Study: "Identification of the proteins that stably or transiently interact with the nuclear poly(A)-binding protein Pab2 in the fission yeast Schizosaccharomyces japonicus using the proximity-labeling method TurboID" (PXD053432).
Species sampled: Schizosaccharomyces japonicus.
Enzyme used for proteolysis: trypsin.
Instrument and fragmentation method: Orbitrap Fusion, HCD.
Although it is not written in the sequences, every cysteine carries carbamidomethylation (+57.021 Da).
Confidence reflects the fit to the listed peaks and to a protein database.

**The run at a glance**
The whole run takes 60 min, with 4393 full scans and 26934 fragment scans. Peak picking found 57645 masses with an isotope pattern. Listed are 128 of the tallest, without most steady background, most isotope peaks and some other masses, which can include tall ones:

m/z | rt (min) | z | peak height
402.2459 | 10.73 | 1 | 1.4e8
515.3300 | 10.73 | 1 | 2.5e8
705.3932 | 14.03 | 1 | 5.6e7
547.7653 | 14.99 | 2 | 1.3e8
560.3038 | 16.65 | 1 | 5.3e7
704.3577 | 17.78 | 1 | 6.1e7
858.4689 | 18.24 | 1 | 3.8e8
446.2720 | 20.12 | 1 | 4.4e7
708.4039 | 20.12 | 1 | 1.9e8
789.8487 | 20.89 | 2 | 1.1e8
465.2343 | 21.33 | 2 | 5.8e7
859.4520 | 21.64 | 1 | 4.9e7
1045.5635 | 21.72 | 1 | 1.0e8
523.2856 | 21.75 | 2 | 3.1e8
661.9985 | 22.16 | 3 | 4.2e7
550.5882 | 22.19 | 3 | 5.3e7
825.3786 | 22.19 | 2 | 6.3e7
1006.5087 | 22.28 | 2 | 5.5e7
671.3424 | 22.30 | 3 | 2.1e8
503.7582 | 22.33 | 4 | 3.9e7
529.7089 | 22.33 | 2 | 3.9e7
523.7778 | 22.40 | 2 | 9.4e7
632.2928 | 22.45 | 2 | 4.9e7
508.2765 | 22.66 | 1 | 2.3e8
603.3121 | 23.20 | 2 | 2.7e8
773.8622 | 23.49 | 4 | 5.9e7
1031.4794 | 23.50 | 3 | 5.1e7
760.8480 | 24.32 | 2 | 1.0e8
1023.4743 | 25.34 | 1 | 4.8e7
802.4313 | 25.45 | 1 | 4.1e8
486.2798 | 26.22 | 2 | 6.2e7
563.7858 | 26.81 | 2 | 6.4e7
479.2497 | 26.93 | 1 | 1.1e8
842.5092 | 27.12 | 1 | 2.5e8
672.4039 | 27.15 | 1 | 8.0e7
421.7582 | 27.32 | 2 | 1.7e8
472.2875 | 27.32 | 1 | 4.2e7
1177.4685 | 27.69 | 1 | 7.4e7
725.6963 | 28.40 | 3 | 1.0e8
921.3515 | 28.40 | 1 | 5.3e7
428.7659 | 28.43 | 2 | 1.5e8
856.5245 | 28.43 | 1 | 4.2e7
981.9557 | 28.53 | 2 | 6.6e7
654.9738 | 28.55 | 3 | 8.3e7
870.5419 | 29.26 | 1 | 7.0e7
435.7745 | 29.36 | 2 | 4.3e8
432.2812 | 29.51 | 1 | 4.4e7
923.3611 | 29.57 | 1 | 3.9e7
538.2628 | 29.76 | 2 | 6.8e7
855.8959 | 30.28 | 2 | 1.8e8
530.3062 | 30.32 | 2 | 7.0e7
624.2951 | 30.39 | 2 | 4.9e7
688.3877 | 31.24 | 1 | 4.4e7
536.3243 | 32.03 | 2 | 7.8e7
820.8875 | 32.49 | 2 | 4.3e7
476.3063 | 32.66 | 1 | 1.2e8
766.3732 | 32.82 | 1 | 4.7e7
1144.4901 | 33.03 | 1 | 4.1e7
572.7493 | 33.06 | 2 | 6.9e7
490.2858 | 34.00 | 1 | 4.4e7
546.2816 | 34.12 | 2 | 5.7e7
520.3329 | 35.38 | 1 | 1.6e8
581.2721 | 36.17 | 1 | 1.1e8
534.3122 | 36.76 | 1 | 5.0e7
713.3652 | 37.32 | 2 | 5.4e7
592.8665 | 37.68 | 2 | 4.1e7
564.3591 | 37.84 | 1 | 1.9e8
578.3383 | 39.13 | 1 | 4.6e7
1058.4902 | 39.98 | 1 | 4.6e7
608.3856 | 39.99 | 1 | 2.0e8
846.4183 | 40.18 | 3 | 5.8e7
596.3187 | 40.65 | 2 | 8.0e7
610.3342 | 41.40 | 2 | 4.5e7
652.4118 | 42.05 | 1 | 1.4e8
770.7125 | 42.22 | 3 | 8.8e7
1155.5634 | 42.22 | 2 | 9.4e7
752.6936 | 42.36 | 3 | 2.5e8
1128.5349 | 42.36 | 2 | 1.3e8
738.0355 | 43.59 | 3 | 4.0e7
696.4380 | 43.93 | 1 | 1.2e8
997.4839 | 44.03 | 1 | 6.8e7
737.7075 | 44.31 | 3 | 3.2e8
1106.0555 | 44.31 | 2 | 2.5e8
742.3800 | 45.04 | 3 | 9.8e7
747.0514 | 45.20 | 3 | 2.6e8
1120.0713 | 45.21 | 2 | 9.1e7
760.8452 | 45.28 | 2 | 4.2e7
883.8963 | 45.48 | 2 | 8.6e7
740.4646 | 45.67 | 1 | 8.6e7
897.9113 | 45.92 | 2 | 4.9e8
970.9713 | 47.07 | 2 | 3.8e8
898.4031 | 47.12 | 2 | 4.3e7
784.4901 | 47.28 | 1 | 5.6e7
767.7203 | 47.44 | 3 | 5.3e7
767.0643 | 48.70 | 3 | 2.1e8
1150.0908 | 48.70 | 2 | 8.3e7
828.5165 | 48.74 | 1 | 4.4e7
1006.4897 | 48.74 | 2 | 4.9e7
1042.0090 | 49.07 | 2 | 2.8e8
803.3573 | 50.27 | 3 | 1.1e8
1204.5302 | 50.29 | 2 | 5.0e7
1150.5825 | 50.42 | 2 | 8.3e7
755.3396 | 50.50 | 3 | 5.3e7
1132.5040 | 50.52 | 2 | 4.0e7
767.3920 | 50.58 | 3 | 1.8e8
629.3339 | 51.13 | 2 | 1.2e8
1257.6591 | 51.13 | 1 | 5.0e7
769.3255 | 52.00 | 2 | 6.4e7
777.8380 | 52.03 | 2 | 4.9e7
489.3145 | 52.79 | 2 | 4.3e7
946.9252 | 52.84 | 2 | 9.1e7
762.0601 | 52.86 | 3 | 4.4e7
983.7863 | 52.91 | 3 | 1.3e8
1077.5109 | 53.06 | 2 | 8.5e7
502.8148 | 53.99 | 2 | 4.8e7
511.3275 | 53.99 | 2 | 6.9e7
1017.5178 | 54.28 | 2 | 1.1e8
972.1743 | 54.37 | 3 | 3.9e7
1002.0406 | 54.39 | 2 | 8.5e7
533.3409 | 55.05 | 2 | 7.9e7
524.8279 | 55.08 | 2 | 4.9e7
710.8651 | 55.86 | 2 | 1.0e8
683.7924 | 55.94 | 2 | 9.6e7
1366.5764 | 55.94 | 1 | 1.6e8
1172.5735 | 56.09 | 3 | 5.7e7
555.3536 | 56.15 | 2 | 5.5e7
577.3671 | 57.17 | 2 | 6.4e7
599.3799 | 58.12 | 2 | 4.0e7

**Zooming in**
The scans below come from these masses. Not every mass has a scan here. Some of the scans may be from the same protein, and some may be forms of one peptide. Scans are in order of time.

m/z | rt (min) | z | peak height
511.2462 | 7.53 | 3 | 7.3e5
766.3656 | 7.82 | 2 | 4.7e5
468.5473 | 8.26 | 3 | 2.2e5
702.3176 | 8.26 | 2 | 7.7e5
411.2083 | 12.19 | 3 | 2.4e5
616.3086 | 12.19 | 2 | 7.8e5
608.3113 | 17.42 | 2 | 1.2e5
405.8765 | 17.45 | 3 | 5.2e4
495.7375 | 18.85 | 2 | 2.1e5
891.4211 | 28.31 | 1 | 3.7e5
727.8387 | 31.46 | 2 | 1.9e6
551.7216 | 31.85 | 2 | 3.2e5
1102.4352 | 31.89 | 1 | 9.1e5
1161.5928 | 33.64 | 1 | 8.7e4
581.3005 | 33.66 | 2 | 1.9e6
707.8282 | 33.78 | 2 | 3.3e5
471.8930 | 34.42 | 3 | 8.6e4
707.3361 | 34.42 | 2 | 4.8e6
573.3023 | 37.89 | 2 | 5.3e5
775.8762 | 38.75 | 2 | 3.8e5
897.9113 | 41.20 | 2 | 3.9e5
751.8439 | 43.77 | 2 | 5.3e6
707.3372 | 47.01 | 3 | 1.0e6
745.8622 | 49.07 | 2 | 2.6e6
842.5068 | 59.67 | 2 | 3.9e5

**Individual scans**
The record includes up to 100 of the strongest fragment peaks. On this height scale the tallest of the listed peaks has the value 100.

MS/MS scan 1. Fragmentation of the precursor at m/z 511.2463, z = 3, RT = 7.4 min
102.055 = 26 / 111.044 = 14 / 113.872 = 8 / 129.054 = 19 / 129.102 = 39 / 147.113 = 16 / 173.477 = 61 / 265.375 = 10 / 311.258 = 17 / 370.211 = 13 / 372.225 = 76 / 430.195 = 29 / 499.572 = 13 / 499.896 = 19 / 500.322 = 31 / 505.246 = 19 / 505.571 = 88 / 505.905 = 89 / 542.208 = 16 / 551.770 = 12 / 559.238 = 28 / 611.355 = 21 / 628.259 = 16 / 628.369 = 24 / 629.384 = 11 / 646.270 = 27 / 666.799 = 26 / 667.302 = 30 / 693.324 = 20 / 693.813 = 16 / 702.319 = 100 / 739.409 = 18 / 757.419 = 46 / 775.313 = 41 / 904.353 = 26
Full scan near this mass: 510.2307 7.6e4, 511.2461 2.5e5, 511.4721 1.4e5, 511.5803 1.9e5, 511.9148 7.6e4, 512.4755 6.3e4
Putative IDs:
1. KADDESEEQKPQK - confident
Assignments: 702.32 y12^2, 505.91 precursor-17^3 M+1, 505.57 precursor-17^3, 372.23 y3, 757.42 y6, 775.31 b7, 129.10 y1-18, 500.32 y4, 667.30 y11^2 M+1, 430.20 b4, 559.24 b5, 646.27 b6, 666.80 y11^2, 102.06 Imm-E, 904.35 b8, 628.37 y5, 611.36 y5-17, 693.32 b12^2, 505.25 precursor-18^3, 739.41 y6-18, 628.26 b6-18, 542.21 b5-17, 147.11 y1, 693.81 y12-17^2, 370.21 y6-18^2, 551.77 y9^2

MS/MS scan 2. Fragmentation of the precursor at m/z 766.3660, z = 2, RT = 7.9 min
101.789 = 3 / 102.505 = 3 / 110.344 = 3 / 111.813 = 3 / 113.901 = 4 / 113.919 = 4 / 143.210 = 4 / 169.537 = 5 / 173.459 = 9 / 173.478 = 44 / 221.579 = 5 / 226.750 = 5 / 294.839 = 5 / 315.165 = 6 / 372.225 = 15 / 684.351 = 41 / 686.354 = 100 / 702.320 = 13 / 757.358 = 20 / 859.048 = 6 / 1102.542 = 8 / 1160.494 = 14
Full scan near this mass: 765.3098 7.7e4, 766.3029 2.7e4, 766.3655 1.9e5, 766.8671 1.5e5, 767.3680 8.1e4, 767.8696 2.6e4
Putative IDs:
1. KADDESEEQKPQK - fairly confident
Assignments: 757.36 precursor-18^2, 372.23 y3, 1160.49 b10, 702.32 y12^2, 1102.54 y9, 315.17 b3

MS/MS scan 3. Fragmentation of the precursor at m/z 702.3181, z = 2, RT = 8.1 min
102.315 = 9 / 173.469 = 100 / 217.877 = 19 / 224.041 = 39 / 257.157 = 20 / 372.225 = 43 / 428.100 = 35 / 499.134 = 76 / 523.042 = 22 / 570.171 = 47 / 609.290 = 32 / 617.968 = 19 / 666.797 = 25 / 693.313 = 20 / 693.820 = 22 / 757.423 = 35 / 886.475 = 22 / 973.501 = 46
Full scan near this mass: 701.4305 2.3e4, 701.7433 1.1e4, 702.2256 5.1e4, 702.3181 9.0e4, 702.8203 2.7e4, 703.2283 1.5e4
Compared with scan 1, this peptide measures about 128.10 Da lighter. Shared peaks include that scan's y3, y6 and y11^2.
Putative IDs:
1. ADDESEEQKPQK - confident
Assignments: 973.50 y8, 372.23 y3, 757.42 y6, 609.29 y10^2, 666.80 y11^2, 886.48 y7, 693.82 precursor-18^2 M+1, 693.31 precursor-18^2

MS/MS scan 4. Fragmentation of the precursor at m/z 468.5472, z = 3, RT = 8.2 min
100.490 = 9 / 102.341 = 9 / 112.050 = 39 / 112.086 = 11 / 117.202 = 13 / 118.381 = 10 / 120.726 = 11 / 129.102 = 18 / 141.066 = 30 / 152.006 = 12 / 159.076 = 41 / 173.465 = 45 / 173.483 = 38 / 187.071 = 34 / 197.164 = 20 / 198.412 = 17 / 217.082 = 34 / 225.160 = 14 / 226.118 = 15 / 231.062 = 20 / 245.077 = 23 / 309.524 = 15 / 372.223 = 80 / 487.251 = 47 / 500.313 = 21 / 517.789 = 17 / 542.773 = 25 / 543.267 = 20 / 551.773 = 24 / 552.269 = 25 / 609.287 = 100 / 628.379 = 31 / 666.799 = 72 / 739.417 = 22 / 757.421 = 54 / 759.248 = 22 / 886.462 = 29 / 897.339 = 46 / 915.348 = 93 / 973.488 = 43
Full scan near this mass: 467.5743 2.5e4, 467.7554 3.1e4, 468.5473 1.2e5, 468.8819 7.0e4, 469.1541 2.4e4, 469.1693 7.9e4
Same neutral mass as scan 3, in a different charge state and at about the same time. Recurring here: that scan's y3, y6, y7, y8, y10^2 and y11^2.
Putative IDs:
1. ADDESEEQKPQK - confident
Assignments: 609.29 y10^2, 372.22 y3, 666.80 y11^2, 757.42 y6, 487.25 y8^2, 973.49 y8, 159.08 a2, 187.07 b2, 217.08 ES internal, 628.38 y5, 886.46 y7, 542.77 y9-18^2, 551.77 y9^2, 245.08 DE internal, 739.42 y6-18, 500.31 y4, 543.27 y9-17^2, 231.06 DD internal, 129.10 y1-18, 226.12 PQ internal

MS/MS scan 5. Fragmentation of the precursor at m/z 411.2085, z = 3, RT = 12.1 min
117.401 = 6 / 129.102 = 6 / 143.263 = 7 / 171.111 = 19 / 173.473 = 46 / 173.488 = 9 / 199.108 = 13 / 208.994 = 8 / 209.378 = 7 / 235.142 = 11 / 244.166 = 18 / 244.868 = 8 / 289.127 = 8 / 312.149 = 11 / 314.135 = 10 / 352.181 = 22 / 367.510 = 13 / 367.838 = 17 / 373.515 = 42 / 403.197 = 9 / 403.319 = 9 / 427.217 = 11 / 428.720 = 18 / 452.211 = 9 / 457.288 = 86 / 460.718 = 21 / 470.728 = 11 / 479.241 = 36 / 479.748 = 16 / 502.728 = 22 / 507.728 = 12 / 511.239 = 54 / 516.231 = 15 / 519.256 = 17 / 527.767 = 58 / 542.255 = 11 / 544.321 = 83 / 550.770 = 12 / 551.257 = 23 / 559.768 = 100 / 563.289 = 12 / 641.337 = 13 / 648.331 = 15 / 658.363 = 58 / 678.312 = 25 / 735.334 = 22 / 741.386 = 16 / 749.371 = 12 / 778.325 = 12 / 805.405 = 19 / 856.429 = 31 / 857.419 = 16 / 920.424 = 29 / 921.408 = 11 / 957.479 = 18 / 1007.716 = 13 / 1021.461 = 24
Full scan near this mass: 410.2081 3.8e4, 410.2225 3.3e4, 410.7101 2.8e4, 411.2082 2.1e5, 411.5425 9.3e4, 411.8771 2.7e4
Putative IDs:
1. LPTDM(ox)NSGRPK - confident
Assignments: 559.77 y10^2, 457.29 y4, 544.32 y5, 658.36 y6, 527.77 y10-64^2, 511.24 y9^2, 373.52 y10^3, 479.24 y9-64^2, 856.43 y8-64, 920.42 y8, 1021.46 y9, 551.26 y10-17^2, 502.73 y9-17^2, 460.72 y8^2, 171.11 PT-28 internal, 805.41 y7, 244.17 y2, 428.72 y8-64^2, 957.48 y9-64, 641.34 y6-17, 199.11 PT internal, 550.77 y10-18^2, 427.22 b4, 314.14 PTD internal, 403.20 y7^2, 129.10 y1-18

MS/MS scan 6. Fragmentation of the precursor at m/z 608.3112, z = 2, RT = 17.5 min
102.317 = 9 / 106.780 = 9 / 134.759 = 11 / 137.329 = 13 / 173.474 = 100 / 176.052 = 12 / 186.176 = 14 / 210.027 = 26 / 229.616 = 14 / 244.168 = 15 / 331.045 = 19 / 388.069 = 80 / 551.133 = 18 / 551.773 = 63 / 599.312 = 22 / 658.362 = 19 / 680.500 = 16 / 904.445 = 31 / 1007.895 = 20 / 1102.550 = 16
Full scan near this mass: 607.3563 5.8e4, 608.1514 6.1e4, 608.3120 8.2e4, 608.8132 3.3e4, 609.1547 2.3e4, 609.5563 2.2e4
Compared with scan 5, this peptide measures about 16.00 Da lighter. Shared peaks include that scan's y2 and y6. Moved by the same mass, divided by the ion's charge: that scan's y8 to 904.45, y10^2 to 551.77.
Putative IDs:
1. LPTDMNSGRPK - fairly confident
Assignments: 551.77 y10^2, 904.45 y8, 599.31 precursor-18^2, 658.36 y6, 1102.55 y10, 244.17 y2

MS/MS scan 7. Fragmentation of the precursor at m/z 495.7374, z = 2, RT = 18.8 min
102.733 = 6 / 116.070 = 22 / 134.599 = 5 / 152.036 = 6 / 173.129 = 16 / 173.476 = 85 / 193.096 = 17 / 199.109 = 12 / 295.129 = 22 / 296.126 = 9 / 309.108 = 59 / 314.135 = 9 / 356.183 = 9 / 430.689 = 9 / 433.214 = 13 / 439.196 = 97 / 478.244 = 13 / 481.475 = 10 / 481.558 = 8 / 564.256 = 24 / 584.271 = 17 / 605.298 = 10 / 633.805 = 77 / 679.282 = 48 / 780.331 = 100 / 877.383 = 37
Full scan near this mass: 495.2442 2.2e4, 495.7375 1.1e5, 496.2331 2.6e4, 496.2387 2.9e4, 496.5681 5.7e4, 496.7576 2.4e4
Relative to scan 6, the neutral mass is about 225.15 Da lighter. Moved by the same mass, divided by the ion's charge: that scan's y6 to 433.21 (y4 here), y8 to 679.28 (y6 here), y10 to 877.38 (y8 here), y10^2 to 439.20 (y8^2 here).
Putative IDs:
1. LPTDMNSGR - confident
Assignments: 780.33 y7, 439.20 y8^2, 679.28 y6, 877.38 y8, 564.26 y5, 433.21 y4, 199.11 PT internal, 296.13 PTD-18 internal, 314.14 PTD internal

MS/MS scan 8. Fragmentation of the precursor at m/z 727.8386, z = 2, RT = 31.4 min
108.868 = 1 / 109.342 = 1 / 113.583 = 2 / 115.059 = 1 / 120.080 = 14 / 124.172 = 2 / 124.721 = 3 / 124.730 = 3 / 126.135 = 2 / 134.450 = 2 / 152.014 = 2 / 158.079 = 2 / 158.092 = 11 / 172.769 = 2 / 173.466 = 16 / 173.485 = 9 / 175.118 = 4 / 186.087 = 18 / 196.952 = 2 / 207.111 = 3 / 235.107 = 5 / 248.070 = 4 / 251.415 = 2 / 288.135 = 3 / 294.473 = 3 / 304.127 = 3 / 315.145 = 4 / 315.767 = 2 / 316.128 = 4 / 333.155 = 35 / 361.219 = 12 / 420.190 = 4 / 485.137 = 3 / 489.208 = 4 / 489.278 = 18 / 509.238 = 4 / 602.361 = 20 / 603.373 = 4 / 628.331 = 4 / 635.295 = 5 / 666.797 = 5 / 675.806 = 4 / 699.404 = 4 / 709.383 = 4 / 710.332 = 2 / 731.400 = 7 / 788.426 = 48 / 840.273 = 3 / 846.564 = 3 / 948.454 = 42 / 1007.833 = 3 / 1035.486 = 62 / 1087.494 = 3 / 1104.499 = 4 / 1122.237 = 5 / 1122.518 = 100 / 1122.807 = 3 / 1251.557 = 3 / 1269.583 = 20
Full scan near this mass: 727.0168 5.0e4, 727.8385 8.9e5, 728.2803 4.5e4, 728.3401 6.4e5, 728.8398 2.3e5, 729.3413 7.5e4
Putative IDs:
1. NAFSSCGEIQSVR - confident
Assignments: 1122.52 y10, 1035.49 y9, 788.43 y7, 948.45 y8, 333.16 b3, 1269.58 y11, 602.36 y5, 186.09 b2, 489.28 y4, 120.08 Imm-F, 361.22 y3, 158.09 a2, 731.40 y6, 635.30 y11^2, 235.11 FS internal, 316.13 b3-17, 1104.50 y10-18, 175.12 y1, 420.19 b4, 315.15 b3-18, 489.21 b5-18, 248.07 SC internal, 509.24 y9-18^2, 207.11 FS-28 internal

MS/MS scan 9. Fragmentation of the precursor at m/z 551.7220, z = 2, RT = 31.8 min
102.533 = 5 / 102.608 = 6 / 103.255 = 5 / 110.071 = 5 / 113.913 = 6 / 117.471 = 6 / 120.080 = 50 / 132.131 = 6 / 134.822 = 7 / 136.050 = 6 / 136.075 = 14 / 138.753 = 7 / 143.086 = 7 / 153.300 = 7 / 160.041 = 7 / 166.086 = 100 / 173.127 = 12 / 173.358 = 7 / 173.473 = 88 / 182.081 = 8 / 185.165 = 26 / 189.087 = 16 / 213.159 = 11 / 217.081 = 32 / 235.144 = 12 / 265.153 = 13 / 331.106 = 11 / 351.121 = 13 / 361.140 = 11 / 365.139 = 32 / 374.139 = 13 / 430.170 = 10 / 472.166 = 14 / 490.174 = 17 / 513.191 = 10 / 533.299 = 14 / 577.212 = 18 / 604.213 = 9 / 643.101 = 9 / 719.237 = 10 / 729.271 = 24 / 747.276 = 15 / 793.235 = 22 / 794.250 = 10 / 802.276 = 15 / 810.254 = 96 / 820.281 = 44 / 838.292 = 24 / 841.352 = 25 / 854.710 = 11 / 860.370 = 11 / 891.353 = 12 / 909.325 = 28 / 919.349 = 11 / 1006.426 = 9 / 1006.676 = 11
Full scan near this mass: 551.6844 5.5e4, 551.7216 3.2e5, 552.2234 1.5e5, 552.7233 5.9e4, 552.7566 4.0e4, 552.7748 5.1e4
Putative IDs:
1. SESGESCTVF - confident
Assignments: 166.09 y1, 120.08 Imm-F, 820.28 b8-18, 217.08 b2, 838.29 b8, 577.21 b6, 490.17 b5, 189.09 a2, 472.17 b5-18, 265.15 y2, 361.14 b4, 919.35 b9-18, 719.24 b7-18

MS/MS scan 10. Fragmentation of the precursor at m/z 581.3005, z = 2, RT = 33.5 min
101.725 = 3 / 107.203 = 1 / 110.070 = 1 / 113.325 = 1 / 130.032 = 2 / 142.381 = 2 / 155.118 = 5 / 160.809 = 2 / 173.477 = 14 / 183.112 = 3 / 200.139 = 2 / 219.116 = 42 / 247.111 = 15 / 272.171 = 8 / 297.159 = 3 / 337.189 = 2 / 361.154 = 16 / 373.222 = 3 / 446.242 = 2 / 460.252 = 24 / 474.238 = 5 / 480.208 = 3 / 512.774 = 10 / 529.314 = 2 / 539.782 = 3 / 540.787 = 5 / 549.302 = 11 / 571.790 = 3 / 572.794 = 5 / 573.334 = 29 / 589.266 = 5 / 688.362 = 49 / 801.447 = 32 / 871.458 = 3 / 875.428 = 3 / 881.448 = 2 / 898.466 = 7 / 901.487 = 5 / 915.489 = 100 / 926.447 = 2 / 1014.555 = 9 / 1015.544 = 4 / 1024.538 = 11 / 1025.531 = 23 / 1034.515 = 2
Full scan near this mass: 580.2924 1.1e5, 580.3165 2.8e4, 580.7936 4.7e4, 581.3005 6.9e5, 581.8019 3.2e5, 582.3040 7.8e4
Putative IDs:
1. M(ox)VNLDISTPR - confident
Assignments: 915.49 y8, 688.36 y6, 219.12 a2, 801.45 y7, 573.33 y5, 460.25 y4, 361.15 b3, 247.11 b2, 549.30 precursor-64^2, 1014.56 y9, 272.17 y2, 898.47 y8-17, 474.24 b4, 589.27 b5, 373.22 y3, 183.11 b2-64, 446.24 a4

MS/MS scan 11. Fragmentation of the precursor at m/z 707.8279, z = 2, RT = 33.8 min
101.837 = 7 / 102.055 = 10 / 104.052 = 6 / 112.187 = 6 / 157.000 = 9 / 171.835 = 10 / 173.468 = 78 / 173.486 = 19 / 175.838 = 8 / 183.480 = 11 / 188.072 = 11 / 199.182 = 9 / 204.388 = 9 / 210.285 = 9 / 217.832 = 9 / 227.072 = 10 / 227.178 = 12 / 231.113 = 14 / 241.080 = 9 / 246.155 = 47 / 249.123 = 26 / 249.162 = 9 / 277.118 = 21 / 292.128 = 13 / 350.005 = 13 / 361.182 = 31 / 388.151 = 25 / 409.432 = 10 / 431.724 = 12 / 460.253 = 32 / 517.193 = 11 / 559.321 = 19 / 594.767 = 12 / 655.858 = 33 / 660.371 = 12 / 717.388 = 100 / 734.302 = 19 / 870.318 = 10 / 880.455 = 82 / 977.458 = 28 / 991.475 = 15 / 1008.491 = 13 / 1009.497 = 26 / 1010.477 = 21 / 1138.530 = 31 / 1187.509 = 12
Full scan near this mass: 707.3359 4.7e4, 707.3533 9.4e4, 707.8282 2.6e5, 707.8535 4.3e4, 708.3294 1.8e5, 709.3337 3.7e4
Putative IDs:
1. EFEEYGTVVN(deam)AR - confident
Assignments: 717.39 y7, 880.46 y8, 246.16 y2, 460.25 y4, 1138.53 y10, 361.18 y3, 249.12 a2, 1009.50 y9, 388.15 b3-18, 277.12 b2, 559.32 y5, 991.48 y9-18, 431.72 y8-18^2, 660.37 y6, 517.19 b4-18, 102.06 a1

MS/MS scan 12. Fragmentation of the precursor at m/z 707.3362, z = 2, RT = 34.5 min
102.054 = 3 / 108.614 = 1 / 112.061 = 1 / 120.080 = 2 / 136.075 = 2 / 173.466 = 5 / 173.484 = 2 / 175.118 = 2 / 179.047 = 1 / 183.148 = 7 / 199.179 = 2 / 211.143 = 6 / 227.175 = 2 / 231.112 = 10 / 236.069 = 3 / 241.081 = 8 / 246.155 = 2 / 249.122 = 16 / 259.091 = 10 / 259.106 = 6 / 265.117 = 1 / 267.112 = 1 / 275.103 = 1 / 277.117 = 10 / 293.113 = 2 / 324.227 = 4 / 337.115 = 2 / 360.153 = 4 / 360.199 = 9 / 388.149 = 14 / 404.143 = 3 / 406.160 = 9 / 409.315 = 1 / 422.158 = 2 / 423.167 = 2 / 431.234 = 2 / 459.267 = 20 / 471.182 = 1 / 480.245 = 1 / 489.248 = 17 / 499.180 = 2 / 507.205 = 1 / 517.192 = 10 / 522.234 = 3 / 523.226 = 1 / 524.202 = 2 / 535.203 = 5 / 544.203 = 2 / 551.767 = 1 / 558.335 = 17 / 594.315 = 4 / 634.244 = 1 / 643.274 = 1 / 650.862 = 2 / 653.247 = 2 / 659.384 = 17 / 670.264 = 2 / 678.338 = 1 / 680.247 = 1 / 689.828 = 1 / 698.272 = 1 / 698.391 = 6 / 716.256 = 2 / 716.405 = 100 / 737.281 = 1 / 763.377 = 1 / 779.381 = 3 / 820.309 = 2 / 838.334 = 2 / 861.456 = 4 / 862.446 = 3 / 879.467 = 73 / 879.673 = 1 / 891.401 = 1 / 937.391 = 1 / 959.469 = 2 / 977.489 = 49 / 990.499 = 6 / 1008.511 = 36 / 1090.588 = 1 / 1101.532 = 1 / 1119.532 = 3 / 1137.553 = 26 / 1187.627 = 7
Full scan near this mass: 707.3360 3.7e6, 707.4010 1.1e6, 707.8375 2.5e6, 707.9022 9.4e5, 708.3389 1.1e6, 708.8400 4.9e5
Against scan 11, the neutral mass is about 0.98 Da lighter. The peaks in common include that scan's b2 and y2. Shifted by that mass: scan 11's y3 to 360.20, y4 to 459.27, y5 to 558.34, y6 to 659.38, y7 to 716.41.
Putative IDs:
1. EFEEYGTVVNAR - confident
Assignments: 716.41 y7, 879.47 y8, 1008.51 y9, 1137.55 y10, 459.27 y4, 659.38 y6, 558.34 y5, 249.12 a2, 388.15 b3-18, 277.12 b2, 517.19 b4-18, 259.09 EE internal, 406.16 b3, 360.20 y3, 241.08 EE-18 internal, 698.39 y7-18, 259.11 b2-18, 990.50 y9-18, 535.20 b4, 861.46 y8-18, 862.45 y8-17, 1119.53 y10-18, 404.14 EEY-18 internal, 102.05 a1, 246.16 y2, 422.16 EEY internal, 175.12 y1, 431.23 y8-18^2, 136.08 Imm-Y, 293.11 EY internal, 120.08 Imm-F, 507.21 a4, 737.28 b6-18, 698.27 b5, 275.10 EY-18 internal, 937.39 b8-18, 265.12 EY-28 internal
Probable co-eluting peptide: LLPIPTTSTQQSK [z=2] - 227.18 b2, 324.23 b3, 678.34 y6, 977.49 y9, 1187.63 y11

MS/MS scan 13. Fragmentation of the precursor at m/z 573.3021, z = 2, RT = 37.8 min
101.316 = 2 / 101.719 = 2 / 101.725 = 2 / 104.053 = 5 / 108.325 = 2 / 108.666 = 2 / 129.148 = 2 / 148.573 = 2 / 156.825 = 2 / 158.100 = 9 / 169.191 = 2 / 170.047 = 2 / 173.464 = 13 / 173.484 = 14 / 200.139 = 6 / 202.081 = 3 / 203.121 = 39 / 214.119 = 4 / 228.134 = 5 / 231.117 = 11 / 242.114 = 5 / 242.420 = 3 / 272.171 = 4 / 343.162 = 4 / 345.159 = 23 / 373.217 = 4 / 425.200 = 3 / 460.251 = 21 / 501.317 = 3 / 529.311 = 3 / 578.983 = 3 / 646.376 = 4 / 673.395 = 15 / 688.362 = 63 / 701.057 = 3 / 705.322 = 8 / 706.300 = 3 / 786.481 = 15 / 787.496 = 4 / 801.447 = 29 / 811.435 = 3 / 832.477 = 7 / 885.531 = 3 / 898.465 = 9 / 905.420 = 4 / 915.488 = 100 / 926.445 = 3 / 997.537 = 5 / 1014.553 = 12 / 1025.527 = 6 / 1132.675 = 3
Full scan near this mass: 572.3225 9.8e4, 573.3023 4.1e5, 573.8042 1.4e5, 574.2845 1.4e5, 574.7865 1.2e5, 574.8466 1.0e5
Compared with scan 10, the neutral mass is about 16.00 Da lighter. Shared peaks include scan 10's y2, y3, y4, y6, y7, y8 and y9. Moved by the same mass: scan 10's b2 to 231.12, b3 to 345.16.
Putative IDs:
1. MVNLDISTPR - confident
Assignments: 915.49 y8, 688.36 y6, 203.12 a2, 801.45 y7, 345.16 b3, 460.25 y4, 1014.55 y9, 231.12 b2, 898.47 y8-17, 200.14 NL-28 internal, 104.05 Imm-M, 228.13 NL internal, 997.54 y9-17, 373.22 y3, 343.16 NLD internal, 214.12 VN internal, 272.17 y2

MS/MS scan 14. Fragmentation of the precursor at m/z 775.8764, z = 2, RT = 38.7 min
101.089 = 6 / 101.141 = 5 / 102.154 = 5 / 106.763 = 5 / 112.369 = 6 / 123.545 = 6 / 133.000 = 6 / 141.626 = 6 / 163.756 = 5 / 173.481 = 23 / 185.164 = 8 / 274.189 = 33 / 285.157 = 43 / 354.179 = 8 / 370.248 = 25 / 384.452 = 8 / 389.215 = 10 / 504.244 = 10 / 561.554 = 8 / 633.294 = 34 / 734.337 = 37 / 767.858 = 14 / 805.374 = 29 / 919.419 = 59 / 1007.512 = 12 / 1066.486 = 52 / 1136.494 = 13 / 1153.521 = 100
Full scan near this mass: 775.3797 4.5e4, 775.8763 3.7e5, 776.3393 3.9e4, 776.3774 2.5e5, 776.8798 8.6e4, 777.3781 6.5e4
Putative IDs:
1. IGNLSFNATEDDVR - confident
Assignments: 1153.52 y10, 919.42 y8, 1066.49 y9, 285.16 b3, 734.34 y6, 633.29 y5, 274.19 y2, 805.37 y7, 1136.49 y10-17, 504.24 y4, 389.22 y3

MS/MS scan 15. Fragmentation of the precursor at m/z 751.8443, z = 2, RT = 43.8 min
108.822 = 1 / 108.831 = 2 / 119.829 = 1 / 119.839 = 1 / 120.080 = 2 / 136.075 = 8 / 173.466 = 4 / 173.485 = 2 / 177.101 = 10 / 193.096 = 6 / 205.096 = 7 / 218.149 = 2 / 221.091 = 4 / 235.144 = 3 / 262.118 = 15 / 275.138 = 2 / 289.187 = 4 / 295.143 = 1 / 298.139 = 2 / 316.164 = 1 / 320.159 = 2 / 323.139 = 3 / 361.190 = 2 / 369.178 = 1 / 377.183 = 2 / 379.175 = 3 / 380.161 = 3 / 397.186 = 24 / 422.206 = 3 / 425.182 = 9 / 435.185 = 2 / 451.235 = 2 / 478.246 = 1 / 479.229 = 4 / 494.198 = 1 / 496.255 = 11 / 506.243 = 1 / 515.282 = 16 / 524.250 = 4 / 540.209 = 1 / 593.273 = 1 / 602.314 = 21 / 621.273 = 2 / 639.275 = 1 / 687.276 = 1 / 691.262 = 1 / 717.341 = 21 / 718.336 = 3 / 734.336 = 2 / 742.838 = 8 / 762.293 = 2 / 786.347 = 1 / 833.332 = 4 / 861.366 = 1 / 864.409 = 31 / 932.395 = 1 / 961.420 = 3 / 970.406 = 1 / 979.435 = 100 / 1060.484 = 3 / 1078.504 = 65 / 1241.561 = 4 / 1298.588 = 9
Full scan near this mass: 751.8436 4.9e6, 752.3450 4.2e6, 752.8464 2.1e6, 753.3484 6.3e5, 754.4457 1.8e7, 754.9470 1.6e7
Putative IDs:
1. GFGYVDFDSPEAAK - confident
Assignments: 979.44 y9, 1078.50 y10, 864.41 y8, 397.19 a4, 717.34 y7, 602.31 y6, 515.28 y5, 262.12 b3, 496.26 a5, 177.10 a2, 1298.59 y12, 425.18 b4, 136.08 Imm-Y, 742.84 precursor-18^2, 205.10 b2, 193.10 GY-28 internal, 289.19 y3, 524.25 b5, 1241.56 y11, 221.09 GY internal, 961.42 y9-18, 1060.48 y10-18, 120.08 Imm-F, 320.16 GYV internal, 435.19 GYVD internal, 218.15 y2, 298.14 PEA internal, 639.28 b6, 369.18 PEAA internal, 786.35 b7, 506.24 b5-18

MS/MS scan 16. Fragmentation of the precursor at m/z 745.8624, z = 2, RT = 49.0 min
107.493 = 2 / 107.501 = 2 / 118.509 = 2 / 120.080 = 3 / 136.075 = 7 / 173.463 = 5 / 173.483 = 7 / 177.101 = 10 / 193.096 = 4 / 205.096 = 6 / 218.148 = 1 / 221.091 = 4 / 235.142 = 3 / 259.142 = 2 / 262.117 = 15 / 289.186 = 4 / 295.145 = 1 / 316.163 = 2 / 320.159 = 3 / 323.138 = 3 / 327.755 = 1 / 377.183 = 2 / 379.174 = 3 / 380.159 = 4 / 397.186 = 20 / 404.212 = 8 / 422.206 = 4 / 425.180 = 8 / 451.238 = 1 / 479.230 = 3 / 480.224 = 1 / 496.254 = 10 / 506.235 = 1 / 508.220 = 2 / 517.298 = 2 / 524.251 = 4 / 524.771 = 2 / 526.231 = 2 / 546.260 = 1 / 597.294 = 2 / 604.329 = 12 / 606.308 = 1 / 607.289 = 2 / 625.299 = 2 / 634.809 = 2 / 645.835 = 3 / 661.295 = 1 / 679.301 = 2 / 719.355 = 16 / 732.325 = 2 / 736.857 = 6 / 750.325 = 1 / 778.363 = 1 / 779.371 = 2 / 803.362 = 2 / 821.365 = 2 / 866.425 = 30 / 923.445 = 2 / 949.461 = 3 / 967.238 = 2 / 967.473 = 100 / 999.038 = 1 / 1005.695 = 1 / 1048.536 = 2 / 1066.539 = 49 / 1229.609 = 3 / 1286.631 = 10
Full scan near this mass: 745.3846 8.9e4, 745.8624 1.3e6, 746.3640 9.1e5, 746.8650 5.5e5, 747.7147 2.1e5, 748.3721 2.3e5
Putative IDs:
1. GFGYVTFDSIDAAK - confident
Assignments: 967.47 y9, 1066.54 y10, 866.43 y8, 397.19 a4, 719.36 y7, 262.12 b3, 604.33 y6, 496.25 a5, 1286.63 y12, 177.10 a2, 425.18 b4, 404.21 y4, 136.08 Imm-Y, 736.86 precursor-18^2, 205.10 b2, 221.09 GY internal, 193.10 GY-28 internal, 289.19 y3, 524.25 b5, 1229.61 y11, 320.16 GYV internal, 949.46 y9-18, 120.08 Imm-F, 1048.54 y10-18, 625.30 b6, 517.30 y5, 607.29 b6-18, 524.77 y10-18^2, 634.81 y12-18^2, 218.15 y2, 506.24 b5-18, 606.31 y11-18^2

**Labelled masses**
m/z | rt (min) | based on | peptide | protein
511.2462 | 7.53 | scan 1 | KADDESEEQKPQK | gar2
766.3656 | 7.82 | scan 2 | KADDESEEQKPQK | gar2
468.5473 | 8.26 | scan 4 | ADDESEEQKPQK | gar2
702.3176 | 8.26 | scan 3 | ADDESEEQKPQK | gar2
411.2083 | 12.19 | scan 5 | LPTDM(ox)NSGRPK | gar2
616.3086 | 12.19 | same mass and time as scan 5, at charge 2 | LPTDM(ox)NSGRPK | gar2
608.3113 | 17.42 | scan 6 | LPTDMNSGRPK | gar2
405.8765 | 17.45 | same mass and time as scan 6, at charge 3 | LPTDMNSGRPK | gar2
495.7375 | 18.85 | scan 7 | LPTDMNSGR | gar2
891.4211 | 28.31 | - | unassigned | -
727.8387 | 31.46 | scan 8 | NAFSSCGEIQSVR | gar2
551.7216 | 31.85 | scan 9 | SESGESCTVF | gar2
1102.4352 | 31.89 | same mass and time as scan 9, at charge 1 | SESGESCTVF | gar2
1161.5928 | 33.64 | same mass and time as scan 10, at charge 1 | M(ox)VNLDISTPR | gar2
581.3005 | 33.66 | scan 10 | M(ox)VNLDISTPR | gar2
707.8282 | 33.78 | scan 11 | EFEEYGTVVN(deam)AR | gar2
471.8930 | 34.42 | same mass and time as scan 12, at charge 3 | EFEEYGTVVNAR | gar2
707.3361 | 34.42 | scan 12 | EFEEYGTVVNAR | gar2
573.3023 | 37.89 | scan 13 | MVNLDISTPR | gar2
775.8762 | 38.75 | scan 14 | IGNLSFNATEDDVR | gar2
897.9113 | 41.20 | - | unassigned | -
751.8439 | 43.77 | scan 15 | GFGYVDFDSPEAAK | gar2
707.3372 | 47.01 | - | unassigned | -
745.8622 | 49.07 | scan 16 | GFGYVTFDSIDAAK | gar2
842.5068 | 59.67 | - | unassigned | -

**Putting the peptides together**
- Scans 1, 2, 3, 4, 5, 6, 7, 8, 9, 10, 11, 12, 13, 14, 15 and 16: 11 peptides of RRM domain-containing protein (gar2, B6JV57). These scans cover residues 184-196, 200-209, 225-236, 248-261, 276-285 and 314-365 of its 449 residues.